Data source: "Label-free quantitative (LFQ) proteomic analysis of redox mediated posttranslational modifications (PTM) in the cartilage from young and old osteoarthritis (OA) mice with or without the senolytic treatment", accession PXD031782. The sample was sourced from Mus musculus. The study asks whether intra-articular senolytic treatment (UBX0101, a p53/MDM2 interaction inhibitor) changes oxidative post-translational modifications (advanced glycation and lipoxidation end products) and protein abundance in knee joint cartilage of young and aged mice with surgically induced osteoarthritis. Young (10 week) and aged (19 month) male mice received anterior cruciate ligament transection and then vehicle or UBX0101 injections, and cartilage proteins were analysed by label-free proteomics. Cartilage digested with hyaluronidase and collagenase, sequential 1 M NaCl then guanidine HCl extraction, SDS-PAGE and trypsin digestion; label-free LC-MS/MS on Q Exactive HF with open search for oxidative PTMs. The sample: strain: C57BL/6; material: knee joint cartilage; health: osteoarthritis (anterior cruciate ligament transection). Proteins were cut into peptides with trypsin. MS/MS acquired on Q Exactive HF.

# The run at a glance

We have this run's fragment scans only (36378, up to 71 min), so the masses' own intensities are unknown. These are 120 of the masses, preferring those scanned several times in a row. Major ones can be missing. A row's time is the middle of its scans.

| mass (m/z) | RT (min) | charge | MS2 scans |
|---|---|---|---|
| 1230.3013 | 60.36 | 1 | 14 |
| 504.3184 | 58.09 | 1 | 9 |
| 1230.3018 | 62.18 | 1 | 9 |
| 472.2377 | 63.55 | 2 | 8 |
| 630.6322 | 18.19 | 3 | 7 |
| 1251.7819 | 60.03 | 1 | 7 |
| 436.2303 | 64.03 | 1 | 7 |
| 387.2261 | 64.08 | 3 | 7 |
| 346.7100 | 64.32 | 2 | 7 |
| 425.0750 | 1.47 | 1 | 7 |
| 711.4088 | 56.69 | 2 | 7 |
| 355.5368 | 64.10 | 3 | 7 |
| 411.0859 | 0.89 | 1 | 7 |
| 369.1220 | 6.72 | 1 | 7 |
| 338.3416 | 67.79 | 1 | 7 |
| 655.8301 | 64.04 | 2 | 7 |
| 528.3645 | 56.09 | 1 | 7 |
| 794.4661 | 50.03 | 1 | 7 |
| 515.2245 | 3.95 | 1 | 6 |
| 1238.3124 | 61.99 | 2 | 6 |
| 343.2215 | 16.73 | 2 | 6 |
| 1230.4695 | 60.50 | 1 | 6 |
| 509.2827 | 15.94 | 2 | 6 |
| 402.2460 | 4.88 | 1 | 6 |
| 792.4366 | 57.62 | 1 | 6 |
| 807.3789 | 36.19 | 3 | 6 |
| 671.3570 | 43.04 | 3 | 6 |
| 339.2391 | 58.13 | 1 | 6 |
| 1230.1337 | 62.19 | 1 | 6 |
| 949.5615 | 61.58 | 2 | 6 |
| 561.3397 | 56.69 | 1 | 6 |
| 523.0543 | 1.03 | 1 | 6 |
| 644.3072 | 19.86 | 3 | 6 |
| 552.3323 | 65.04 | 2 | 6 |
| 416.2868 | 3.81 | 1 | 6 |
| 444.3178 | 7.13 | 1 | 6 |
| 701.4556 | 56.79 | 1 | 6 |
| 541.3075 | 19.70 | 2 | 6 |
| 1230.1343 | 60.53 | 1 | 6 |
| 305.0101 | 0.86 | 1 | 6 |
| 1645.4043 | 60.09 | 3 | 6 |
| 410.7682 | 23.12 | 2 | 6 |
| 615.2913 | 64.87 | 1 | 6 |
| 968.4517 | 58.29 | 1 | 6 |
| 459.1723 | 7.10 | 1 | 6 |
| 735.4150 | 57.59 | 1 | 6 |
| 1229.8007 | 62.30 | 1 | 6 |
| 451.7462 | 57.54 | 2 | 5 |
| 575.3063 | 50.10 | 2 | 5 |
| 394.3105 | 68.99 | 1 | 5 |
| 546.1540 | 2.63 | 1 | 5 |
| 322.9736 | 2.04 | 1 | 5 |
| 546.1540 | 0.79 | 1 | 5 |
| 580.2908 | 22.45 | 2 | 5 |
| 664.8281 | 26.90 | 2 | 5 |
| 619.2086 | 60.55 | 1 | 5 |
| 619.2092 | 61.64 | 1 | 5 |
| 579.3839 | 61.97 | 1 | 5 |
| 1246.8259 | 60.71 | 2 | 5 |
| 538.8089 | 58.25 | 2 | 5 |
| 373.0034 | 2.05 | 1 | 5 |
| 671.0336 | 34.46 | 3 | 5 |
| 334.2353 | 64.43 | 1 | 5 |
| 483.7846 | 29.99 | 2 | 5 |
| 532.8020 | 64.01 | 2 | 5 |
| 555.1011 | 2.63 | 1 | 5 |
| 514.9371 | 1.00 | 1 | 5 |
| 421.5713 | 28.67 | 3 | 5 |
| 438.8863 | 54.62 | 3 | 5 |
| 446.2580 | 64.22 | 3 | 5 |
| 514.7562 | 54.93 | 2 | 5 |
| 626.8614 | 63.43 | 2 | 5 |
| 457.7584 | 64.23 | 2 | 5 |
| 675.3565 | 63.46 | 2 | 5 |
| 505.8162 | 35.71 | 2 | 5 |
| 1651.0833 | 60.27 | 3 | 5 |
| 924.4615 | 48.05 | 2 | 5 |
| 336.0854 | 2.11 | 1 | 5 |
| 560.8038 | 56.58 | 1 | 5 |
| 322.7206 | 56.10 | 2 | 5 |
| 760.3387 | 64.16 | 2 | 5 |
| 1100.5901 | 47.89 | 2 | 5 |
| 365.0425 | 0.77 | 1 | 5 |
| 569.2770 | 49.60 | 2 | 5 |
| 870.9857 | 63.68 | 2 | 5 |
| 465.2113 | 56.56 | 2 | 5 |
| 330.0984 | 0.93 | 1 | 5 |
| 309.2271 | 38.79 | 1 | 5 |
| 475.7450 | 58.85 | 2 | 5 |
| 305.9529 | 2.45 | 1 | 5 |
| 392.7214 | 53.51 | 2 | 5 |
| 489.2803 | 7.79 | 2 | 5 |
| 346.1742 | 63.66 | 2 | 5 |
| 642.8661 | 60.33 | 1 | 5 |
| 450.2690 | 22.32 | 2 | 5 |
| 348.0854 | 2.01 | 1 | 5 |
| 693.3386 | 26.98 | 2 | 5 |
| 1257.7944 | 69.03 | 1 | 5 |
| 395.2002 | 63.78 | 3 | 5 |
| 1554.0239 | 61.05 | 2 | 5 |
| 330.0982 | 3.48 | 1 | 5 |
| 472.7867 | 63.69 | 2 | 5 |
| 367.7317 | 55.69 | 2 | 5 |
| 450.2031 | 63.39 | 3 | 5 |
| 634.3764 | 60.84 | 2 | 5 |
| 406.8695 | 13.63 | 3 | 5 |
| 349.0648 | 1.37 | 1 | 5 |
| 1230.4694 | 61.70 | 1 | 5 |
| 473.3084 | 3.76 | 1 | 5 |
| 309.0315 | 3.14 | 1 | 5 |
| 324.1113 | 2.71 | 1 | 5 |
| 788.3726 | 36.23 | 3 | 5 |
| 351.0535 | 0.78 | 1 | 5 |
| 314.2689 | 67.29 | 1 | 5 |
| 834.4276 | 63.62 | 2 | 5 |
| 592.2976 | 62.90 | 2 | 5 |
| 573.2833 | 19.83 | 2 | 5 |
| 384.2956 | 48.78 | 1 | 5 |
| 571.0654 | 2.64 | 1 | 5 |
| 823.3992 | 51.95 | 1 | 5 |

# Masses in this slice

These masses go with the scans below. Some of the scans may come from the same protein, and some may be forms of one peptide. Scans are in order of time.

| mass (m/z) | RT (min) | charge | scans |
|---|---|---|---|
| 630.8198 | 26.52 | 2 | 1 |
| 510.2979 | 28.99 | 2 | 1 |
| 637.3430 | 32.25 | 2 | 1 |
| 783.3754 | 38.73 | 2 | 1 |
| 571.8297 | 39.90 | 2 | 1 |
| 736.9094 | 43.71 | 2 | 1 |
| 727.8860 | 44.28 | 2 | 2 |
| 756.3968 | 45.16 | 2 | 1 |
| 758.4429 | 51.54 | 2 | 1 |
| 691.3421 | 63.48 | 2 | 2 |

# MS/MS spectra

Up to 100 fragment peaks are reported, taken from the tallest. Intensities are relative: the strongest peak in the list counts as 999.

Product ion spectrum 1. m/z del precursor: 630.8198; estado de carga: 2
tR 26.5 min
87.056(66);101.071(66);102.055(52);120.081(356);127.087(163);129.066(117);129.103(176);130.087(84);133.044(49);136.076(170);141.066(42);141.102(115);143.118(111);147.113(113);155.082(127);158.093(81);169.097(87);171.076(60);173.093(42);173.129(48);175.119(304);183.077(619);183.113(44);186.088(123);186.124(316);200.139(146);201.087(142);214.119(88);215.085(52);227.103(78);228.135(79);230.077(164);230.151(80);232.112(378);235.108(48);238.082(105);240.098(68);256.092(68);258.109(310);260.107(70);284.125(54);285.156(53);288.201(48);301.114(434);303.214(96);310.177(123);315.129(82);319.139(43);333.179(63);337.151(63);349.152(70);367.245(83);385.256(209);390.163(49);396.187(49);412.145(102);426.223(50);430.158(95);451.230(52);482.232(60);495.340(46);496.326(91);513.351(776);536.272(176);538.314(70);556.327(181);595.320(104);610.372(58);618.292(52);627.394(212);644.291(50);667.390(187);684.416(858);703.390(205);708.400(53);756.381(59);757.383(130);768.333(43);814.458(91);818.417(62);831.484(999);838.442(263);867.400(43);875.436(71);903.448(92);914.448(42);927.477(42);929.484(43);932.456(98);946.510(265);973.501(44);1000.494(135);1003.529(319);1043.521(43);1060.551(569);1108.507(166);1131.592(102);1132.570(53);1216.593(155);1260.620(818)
Best candidate: (+42.01)-SAGGDFGNPLRK
Match probability: 0.99
Fragment matches: 87.06 = imm(N), 101.07 = AG-CO internal, 102.06 = a1, 120.08 = imm(F), 129.07 = AG internal, 129.10 = y1-H2O, 130.09 = y1-NH3, 147.11 = y1, 173.09 = a2, 183.08 = b2-H2O, 186.09 = AGG internal, 201.09 = b2, 230.08 = GGD internal, 240.10 = b3-H2O, 258.11 = b3, 301.11 = AGGD internal, 303.21 = y2, 315.13 = b4, 319.14 = FGN internal, 367.25 = PLR internal, 412.15 = b5-H2O, 430.16 = b5, 495.34 = y4-H2O, 496.33 = y4-NH3, 513.35 = y4, 610.37 = y5-NH3, 627.39 = y5, 667.39 = y6-NH3, 684.42 = y6, 814.46 = y7-NH3, 831.48 = y7, 929.48 = y8-NH3, 946.51 = y8, 1003.53 = y9, 1043.52 = y10-NH3, 1060.55 = y10, 1131.59 = y11

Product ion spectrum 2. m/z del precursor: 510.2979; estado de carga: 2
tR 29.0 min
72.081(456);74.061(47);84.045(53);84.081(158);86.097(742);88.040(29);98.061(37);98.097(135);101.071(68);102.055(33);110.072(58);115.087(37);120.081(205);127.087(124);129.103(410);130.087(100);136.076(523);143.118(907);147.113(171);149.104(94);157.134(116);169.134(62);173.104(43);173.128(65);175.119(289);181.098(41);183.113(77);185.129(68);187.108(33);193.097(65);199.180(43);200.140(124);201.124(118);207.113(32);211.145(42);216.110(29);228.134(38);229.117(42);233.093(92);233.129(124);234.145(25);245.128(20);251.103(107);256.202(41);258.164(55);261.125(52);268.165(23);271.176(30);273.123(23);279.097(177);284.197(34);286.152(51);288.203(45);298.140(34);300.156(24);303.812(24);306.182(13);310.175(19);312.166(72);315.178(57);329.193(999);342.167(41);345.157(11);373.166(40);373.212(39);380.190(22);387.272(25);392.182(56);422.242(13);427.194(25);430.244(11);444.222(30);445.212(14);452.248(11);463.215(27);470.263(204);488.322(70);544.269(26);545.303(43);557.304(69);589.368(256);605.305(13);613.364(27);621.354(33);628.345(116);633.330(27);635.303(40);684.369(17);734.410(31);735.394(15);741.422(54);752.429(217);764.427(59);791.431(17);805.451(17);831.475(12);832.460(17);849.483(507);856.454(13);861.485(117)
Best candidate: (+57.02)-IPYTTVLR
Match probability: 0.90
Fragment matches: 72.08 = imm(V), 74.06 = imm(T), 86.10 = imm(L/I), 136.08 = imm(Y), 143.12 = a1, 173.13 = TV-CO internal, 175.12 = y1, 183.11 = TV-H2O internal, 201.12 = TV internal, 233.13 = PY-CO internal, 261.13 = PY internal, 268.17 = b2, 271.18 = y2-NH3, 288.20 = y2, 387.27 = y3, 463.22 = PYTT internal, 488.32 = y4, 589.37 = y5, 633.33 = b5, 752.43 = y6, 831.48 = y7-H2O, 832.46 = y7-NH3, 849.48 = y7

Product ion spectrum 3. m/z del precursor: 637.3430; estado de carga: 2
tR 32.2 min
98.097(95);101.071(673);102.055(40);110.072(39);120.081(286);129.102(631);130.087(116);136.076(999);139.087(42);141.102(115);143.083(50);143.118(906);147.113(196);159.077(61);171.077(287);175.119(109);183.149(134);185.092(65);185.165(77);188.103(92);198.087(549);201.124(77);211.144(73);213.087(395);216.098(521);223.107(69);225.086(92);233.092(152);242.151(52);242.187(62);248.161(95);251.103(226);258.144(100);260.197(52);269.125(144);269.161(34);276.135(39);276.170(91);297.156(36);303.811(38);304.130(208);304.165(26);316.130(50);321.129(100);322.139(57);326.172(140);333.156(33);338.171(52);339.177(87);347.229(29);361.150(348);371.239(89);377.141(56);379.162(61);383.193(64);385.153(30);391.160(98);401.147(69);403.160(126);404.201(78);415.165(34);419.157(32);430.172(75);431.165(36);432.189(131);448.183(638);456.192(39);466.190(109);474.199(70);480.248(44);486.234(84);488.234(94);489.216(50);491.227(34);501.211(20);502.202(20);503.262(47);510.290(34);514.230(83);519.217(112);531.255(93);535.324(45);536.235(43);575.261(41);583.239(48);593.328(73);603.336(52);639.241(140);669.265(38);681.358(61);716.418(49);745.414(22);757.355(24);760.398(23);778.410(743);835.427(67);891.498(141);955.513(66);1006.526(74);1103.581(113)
Best candidate: (+57.02)-LPDLPGNYVTK
Match probability: 0.90
Fragment matches: 129.10 = y1-H2O, 130.09 = y1-NH3, 136.08 = imm(Y), 143.12 = a1, 147.11 = y1, 248.16 = y2, 269.13 = PGN internal, 326.17 = PDL internal, 347.23 = y3, 383.19 = b3, 432.19 = PGNY internal, 480.25 = PDLPG internal, 510.29 = y4, 531.26 = PGNYV internal, 593.33 = b5, 681.36 = y6, 760.40 = y7-H2O, 778.41 = y7, 891.50 = y8, 1006.53 = y9, 1103.58 = y10

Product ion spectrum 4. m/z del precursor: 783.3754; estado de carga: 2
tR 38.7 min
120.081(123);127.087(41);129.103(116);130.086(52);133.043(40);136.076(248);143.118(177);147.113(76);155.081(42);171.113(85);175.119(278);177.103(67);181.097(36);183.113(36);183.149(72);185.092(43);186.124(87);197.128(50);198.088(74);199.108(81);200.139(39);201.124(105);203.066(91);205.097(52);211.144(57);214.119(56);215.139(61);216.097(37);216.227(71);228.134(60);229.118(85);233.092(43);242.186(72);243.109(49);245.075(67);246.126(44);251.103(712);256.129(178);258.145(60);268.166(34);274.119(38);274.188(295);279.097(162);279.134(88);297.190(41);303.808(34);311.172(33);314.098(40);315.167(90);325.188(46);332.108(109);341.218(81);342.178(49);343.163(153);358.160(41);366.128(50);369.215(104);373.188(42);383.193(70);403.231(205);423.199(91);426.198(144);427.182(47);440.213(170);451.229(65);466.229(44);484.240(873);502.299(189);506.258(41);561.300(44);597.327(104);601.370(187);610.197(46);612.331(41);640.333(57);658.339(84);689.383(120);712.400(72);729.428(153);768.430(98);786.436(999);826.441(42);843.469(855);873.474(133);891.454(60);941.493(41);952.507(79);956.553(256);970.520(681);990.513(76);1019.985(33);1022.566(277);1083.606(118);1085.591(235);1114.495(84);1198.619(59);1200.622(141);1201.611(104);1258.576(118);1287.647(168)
Best candidate: DYSDEINQVVEVR
Match probability: 0.99
Fragment matches: 136.08 = imm(Y), 175.12 = y1, 251.10 = a2, 274.19 = y2, 279.10 = b2, 314.10 = SDE-H2O internal, 332.11 = SDE internal, 342.18 = NQV internal, 358.16 = DEI internal, 366.13 = b3, 403.23 = y3, 502.30 = y4, 601.37 = y5, 610.20 = b5, 712.40 = y6-NH3, 729.43 = y6, 826.44 = y7-NH3, 843.47 = y7, 956.55 = y8, 1085.59 = y9, 1200.62 = y10, 1287.65 = y11

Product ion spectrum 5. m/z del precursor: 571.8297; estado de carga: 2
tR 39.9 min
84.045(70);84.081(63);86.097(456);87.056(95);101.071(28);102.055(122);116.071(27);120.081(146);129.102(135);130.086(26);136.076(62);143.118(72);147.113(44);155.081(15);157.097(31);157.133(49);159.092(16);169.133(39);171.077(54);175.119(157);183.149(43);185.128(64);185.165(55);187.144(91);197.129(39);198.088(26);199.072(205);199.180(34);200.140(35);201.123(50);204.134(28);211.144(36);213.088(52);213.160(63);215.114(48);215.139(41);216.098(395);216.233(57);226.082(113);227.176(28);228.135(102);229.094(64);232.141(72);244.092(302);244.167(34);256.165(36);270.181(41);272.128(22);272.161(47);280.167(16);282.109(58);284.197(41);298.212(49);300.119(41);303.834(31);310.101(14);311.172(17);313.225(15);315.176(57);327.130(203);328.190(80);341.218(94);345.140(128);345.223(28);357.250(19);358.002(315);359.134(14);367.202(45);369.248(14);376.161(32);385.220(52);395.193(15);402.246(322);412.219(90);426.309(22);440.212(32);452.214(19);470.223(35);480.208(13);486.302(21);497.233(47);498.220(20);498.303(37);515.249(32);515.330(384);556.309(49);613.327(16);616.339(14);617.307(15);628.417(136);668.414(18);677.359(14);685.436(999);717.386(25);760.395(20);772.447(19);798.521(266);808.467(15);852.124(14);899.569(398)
Best candidate: (+57.02)-GETLGIIGLGR
Match probability: 0.55
Competing matches: GE(+57.02)TLGIIGLGR (0.10)
Fragment matches for the leading candidate: 84.05 = imm(E-H2O), 86.10 = imm(L/I), 87.06 = a1, 102.06 = imm(E), 175.12 = y1, 187.14 = TL-CO internal, 197.13 = TL-H2O internal, 199.18 = II-CO internal, 215.11 = y2-NH3, 215.14 = TL internal, 216.10 = a2, 226.08 = b2-H2O, 227.18 = II internal, 228.14 = GLG internal, 232.14 = y2, 244.09 = b2, 272.16 = TLG internal, 284.20 = LGI internal, 327.13 = b3-H2O, 341.22 = GIIG internal, 345.14 = b3, 345.22 = y3, 385.22 = y4-NH3, 402.25 = y4, 440.21 = b4-H2O, 497.23 = b5-H2O, 498.30 = y5-NH3, 515.25 = b5, 515.33 = y5, 628.42 = y6, 668.41 = y7-NH3, 685.44 = y7, 798.52 = y8, 899.57 = y9

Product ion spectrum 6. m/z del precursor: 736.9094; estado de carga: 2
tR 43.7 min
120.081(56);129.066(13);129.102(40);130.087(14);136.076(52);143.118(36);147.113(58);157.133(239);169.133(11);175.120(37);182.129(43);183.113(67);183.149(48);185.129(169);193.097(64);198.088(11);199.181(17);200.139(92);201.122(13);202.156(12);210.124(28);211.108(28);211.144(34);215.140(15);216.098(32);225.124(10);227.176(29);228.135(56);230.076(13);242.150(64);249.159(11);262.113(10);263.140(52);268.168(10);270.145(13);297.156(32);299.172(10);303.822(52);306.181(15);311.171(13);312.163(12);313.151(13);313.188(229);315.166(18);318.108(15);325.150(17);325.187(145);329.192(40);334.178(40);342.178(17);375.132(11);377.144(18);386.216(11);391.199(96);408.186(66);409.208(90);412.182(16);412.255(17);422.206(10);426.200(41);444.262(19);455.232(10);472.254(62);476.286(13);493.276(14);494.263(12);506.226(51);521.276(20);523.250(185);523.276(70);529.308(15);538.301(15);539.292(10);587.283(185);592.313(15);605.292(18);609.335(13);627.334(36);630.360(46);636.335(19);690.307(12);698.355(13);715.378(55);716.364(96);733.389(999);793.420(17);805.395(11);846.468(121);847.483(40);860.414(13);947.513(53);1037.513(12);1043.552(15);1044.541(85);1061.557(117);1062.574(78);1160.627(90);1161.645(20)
Best candidate: ALQVNTLPLNFDK
Match probability: 0.99
Fragment matches: 120.08 = imm(F), 129.10 = y1-H2O, 130.09 = y1-NH3, 147.11 = y1, 157.13 = a2, 183.15 = LP-CO internal, 185.13 = b2, 198.09 = NT-H2O internal, 200.14 = QV-CO internal, 211.14 = LP internal, 215.14 = TL internal, 216.10 = NT internal, 228.14 = QV internal, 242.15 = LQ internal, 297.16 = VNT-H2O internal, 313.19 = b3, 315.17 = VNT internal, 325.19 = PLN internal, 342.18 = QVN internal, 377.14 = NFD internal, 391.20 = y3-H2O, 409.21 = y3, 412.26 = b4, 472.25 = PLNF internal, 506.23 = y4-NH3, 523.25 = y4, 587.28 = PLNFD internal, 609.34 = b6-H2O, 636.34 = y5, 715.38 = y6-H2O, 716.36 = y6-NH3, 733.39 = y6, 846.47 = y7, 947.51 = y8, 1043.55 = y9-H2O, 1044.54 = y9-NH3, 1061.56 = y9, 1160.63 = y10

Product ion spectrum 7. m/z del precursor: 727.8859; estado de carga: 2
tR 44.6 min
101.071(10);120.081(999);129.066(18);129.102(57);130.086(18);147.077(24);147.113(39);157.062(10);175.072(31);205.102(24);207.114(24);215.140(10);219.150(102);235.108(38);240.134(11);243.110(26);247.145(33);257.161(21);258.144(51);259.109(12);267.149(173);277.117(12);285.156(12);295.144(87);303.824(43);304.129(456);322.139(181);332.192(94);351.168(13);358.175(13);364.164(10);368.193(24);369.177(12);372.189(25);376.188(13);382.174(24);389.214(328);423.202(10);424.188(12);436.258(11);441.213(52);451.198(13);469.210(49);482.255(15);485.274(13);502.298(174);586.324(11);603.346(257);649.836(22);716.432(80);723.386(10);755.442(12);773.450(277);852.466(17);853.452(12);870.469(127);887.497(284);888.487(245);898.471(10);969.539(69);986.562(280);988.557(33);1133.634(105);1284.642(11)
Best candidate: SSFFVNGLTLGGQK
Match probability: 0.99
Fragment matches: 101.07 = imm(Q), 120.08 = imm(F), 129.10 = y1-H2O, 130.09 = y1-NH3, 147.08 = a2, 147.11 = y1, 157.06 = b2-H2O, 175.07 = b2, 207.11 = SF-CO internal, 215.14 = LT internal, 219.15 = FV-CO internal, 235.11 = SF internal, 243.11 = GGQ internal, 247.15 = FV internal, 257.16 = y2-H2O, 258.14 = y2-NH3, 267.15 = FF-CO internal, 285.16 = NGL internal, 295.14 = FF internal, 304.13 = b3-H2O, 322.14 = b3, 332.19 = y3, 364.16 = SFF-H2O internal, 372.19 = y4-NH3, 382.17 = SFF internal, 389.21 = y4, 441.21 = a4, 451.20 = b4-H2O, 469.21 = b4, 485.27 = y5-NH3, 502.30 = y5, 586.32 = y6-NH3, 603.35 = y6, 716.43 = y7, 755.44 = y8-H2O, 773.45 = y8, 870.47 = y9-NH3, 887.50 = y9, 969.54 = y10-NH3, 986.56 = y10, 1133.63 = y11

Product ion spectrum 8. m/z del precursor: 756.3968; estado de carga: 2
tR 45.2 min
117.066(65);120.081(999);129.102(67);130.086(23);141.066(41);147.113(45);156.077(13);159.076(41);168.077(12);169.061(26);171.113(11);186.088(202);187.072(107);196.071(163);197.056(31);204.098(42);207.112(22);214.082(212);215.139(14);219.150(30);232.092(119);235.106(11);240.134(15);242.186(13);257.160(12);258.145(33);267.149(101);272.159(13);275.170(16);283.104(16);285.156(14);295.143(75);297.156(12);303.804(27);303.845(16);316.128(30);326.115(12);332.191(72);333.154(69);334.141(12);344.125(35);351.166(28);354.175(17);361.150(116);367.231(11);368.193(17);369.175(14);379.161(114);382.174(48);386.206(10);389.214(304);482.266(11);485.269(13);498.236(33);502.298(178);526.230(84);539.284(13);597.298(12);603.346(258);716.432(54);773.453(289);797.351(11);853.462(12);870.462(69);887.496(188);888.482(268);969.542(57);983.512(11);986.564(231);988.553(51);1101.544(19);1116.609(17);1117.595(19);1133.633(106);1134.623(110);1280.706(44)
Against scan 7, the neutral mass is about 57.02 Da heavier. Recurring here: scan 7's y4, y5, y6, y7, y8, y9, y10 and y11. Shifted by that mass: scan 7's b2 to 232.09, b3 to 379.16, b4 to 526.23.
Best candidate: (+57.02)-SSFFVNGLTLGGQK
Match probability: 0.70
Fragment matches: 117.07 = a1, 120.08 = imm(F), 129.10 = y1-H2O, 130.09 = y1-NH3, 147.11 = y1, 171.11 = GL internal, 186.09 = GQ internal, 204.10 = a2, 207.11 = SF-CO internal, 214.08 = b2-H2O, 215.14 = LT internal, 232.09 = b2, 235.11 = SF internal, 257.16 = y2-H2O, 258.15 = y2-NH3, 267.15 = FF-CO internal, 272.16 = GLT internal, 275.17 = y2, 285.16 = NGL internal, 295.14 = FF internal, 332.19 = y3, 351.17 = a3, 361.15 = b3-H2O, 379.16 = b3, 382.17 = SFF internal, 386.21 = NGLT internal, 389.21 = y4, 485.27 = y5-NH3, 498.24 = a4, 502.30 = y5, 526.23 = b4, 603.35 = y6, 716.43 = y7, 773.45 = y8, 870.46 = y9-NH3, 887.50 = y9, 969.54 = y10-NH3, 986.56 = y10, 1116.61 = y11-NH3, 1133.63 = y11, 1280.71 = y12

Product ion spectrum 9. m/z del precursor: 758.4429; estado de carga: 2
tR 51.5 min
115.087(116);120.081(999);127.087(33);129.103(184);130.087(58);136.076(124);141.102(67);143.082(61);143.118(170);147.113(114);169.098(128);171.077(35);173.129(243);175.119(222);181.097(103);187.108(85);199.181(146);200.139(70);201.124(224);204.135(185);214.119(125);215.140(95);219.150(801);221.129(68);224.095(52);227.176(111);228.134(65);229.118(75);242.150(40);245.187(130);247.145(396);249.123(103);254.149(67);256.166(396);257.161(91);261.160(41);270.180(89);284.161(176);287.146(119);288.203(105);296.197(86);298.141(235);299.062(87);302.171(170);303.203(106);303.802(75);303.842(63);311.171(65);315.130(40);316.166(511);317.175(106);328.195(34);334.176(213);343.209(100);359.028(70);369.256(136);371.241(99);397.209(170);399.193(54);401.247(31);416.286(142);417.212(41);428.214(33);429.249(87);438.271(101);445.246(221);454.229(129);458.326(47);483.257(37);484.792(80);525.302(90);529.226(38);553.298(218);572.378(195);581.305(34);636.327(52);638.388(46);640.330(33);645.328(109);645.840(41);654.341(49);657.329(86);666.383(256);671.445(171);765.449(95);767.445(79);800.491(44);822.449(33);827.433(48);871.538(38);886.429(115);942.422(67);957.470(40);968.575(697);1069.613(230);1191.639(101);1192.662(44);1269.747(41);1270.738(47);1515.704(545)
Best candidate: FVSITPAEVGVLVGK
Match probability: 0.99
Fragment matches: 120.08 = imm(F), 129.10 = y1-H2O, 130.09 = y1-NH3, 147.11 = y1, 187.11 = y2-NH3, 204.14 = y2, 219.15 = a2, 247.15 = b2, 256.17 = VGV internal, 270.18 = GVL internal, 284.16 = SIT-H2O internal, 298.14 = PAE internal, 302.17 = SIT internal, 303.20 = y3, 316.17 = b3-H2O, 334.18 = b3, 397.21 = PAEV internal, 416.29 = y4, 429.25 = b4-H2O, 454.23 = PAEVG internal, 484.79 = y10(2+), 553.30 = PAEVGV internal, 572.38 = y6, 671.45 = y7, 800.49 = y8, 827.43 = b8-H2O, 871.54 = y9, 968.58 = y10, 1069.61 = y11, 1269.75 = y13

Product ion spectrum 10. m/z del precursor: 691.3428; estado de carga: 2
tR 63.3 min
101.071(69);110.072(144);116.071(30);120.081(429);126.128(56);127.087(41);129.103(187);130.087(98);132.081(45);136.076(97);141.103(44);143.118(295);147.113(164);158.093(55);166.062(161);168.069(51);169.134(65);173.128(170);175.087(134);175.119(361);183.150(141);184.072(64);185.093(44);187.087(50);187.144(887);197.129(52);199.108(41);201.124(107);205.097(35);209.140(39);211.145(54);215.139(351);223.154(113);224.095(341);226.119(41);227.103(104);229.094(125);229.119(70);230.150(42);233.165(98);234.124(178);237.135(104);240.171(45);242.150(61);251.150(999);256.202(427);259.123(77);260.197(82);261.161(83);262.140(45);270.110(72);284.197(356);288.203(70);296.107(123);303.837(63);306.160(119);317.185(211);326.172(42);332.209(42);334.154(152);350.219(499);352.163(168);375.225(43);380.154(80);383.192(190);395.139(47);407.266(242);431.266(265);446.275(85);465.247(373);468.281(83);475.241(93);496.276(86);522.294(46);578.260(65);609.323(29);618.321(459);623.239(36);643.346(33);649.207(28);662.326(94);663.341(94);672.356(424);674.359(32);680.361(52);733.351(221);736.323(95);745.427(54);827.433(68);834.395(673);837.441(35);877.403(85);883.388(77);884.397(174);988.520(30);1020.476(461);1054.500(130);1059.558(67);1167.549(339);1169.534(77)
Best candidate: TIFWTDSQLDR
Match probability: 0.99
Fragment matches: 101.07 = imm(Q), 120.08 = imm(F), 158.09 = y1-NH3, 175.12 = y1, 187.14 = a2, 197.13 = b2-H2O, 215.14 = b2, 618.32 = y5, 733.35 = y6, 834.40 = y7, 1020.48 = y8, 1167.55 = y9

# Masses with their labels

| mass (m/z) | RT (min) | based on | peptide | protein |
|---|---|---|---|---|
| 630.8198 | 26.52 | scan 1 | (+42.01)-SAGGDFGNPLRK | Rab6a (or a close relative) |
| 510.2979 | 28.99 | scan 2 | (+57.02)-IPYTTVLR | Ssrp1 |
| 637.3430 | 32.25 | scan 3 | (+57.02)-LPDLPGNYVTK | Pzp |
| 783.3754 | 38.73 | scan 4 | DYSDEINQVVEVR | Pzp |
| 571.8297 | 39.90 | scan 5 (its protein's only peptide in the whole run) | (+57.02)-GETLGIIGLGR (uncertain) | Ctbp1, if the peptide is right (rests on one peptide) |
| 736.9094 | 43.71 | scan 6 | ALQVNTLPLNFDK | Pzp |
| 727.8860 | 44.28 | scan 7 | SSFFVNGLTLGGQK | Pfn1 |
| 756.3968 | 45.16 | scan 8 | (+57.02)-SSFFVNGLTLGGQK (uncertain) | Pfn1, if the peptide is right |
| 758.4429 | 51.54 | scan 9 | FVSITPAEVGVLVGK | Pfn1 |
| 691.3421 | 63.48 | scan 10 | TIFWTDSQLDR | Nid1 |

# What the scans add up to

- Scans 3, 4 and 6: 3 peptides of Pregnancy zone protein (Pzp, Q61838). These scans cover residues 728-740, 1323-1333 and 1361-1373 of its 1495 residues.
- Scans 7 and 9: 2 peptides of Profilin-1 (Pfn1, P62962). These scans cover residues 40-54 and 57-70 of its 140 residues. Scan 8 may belong here too.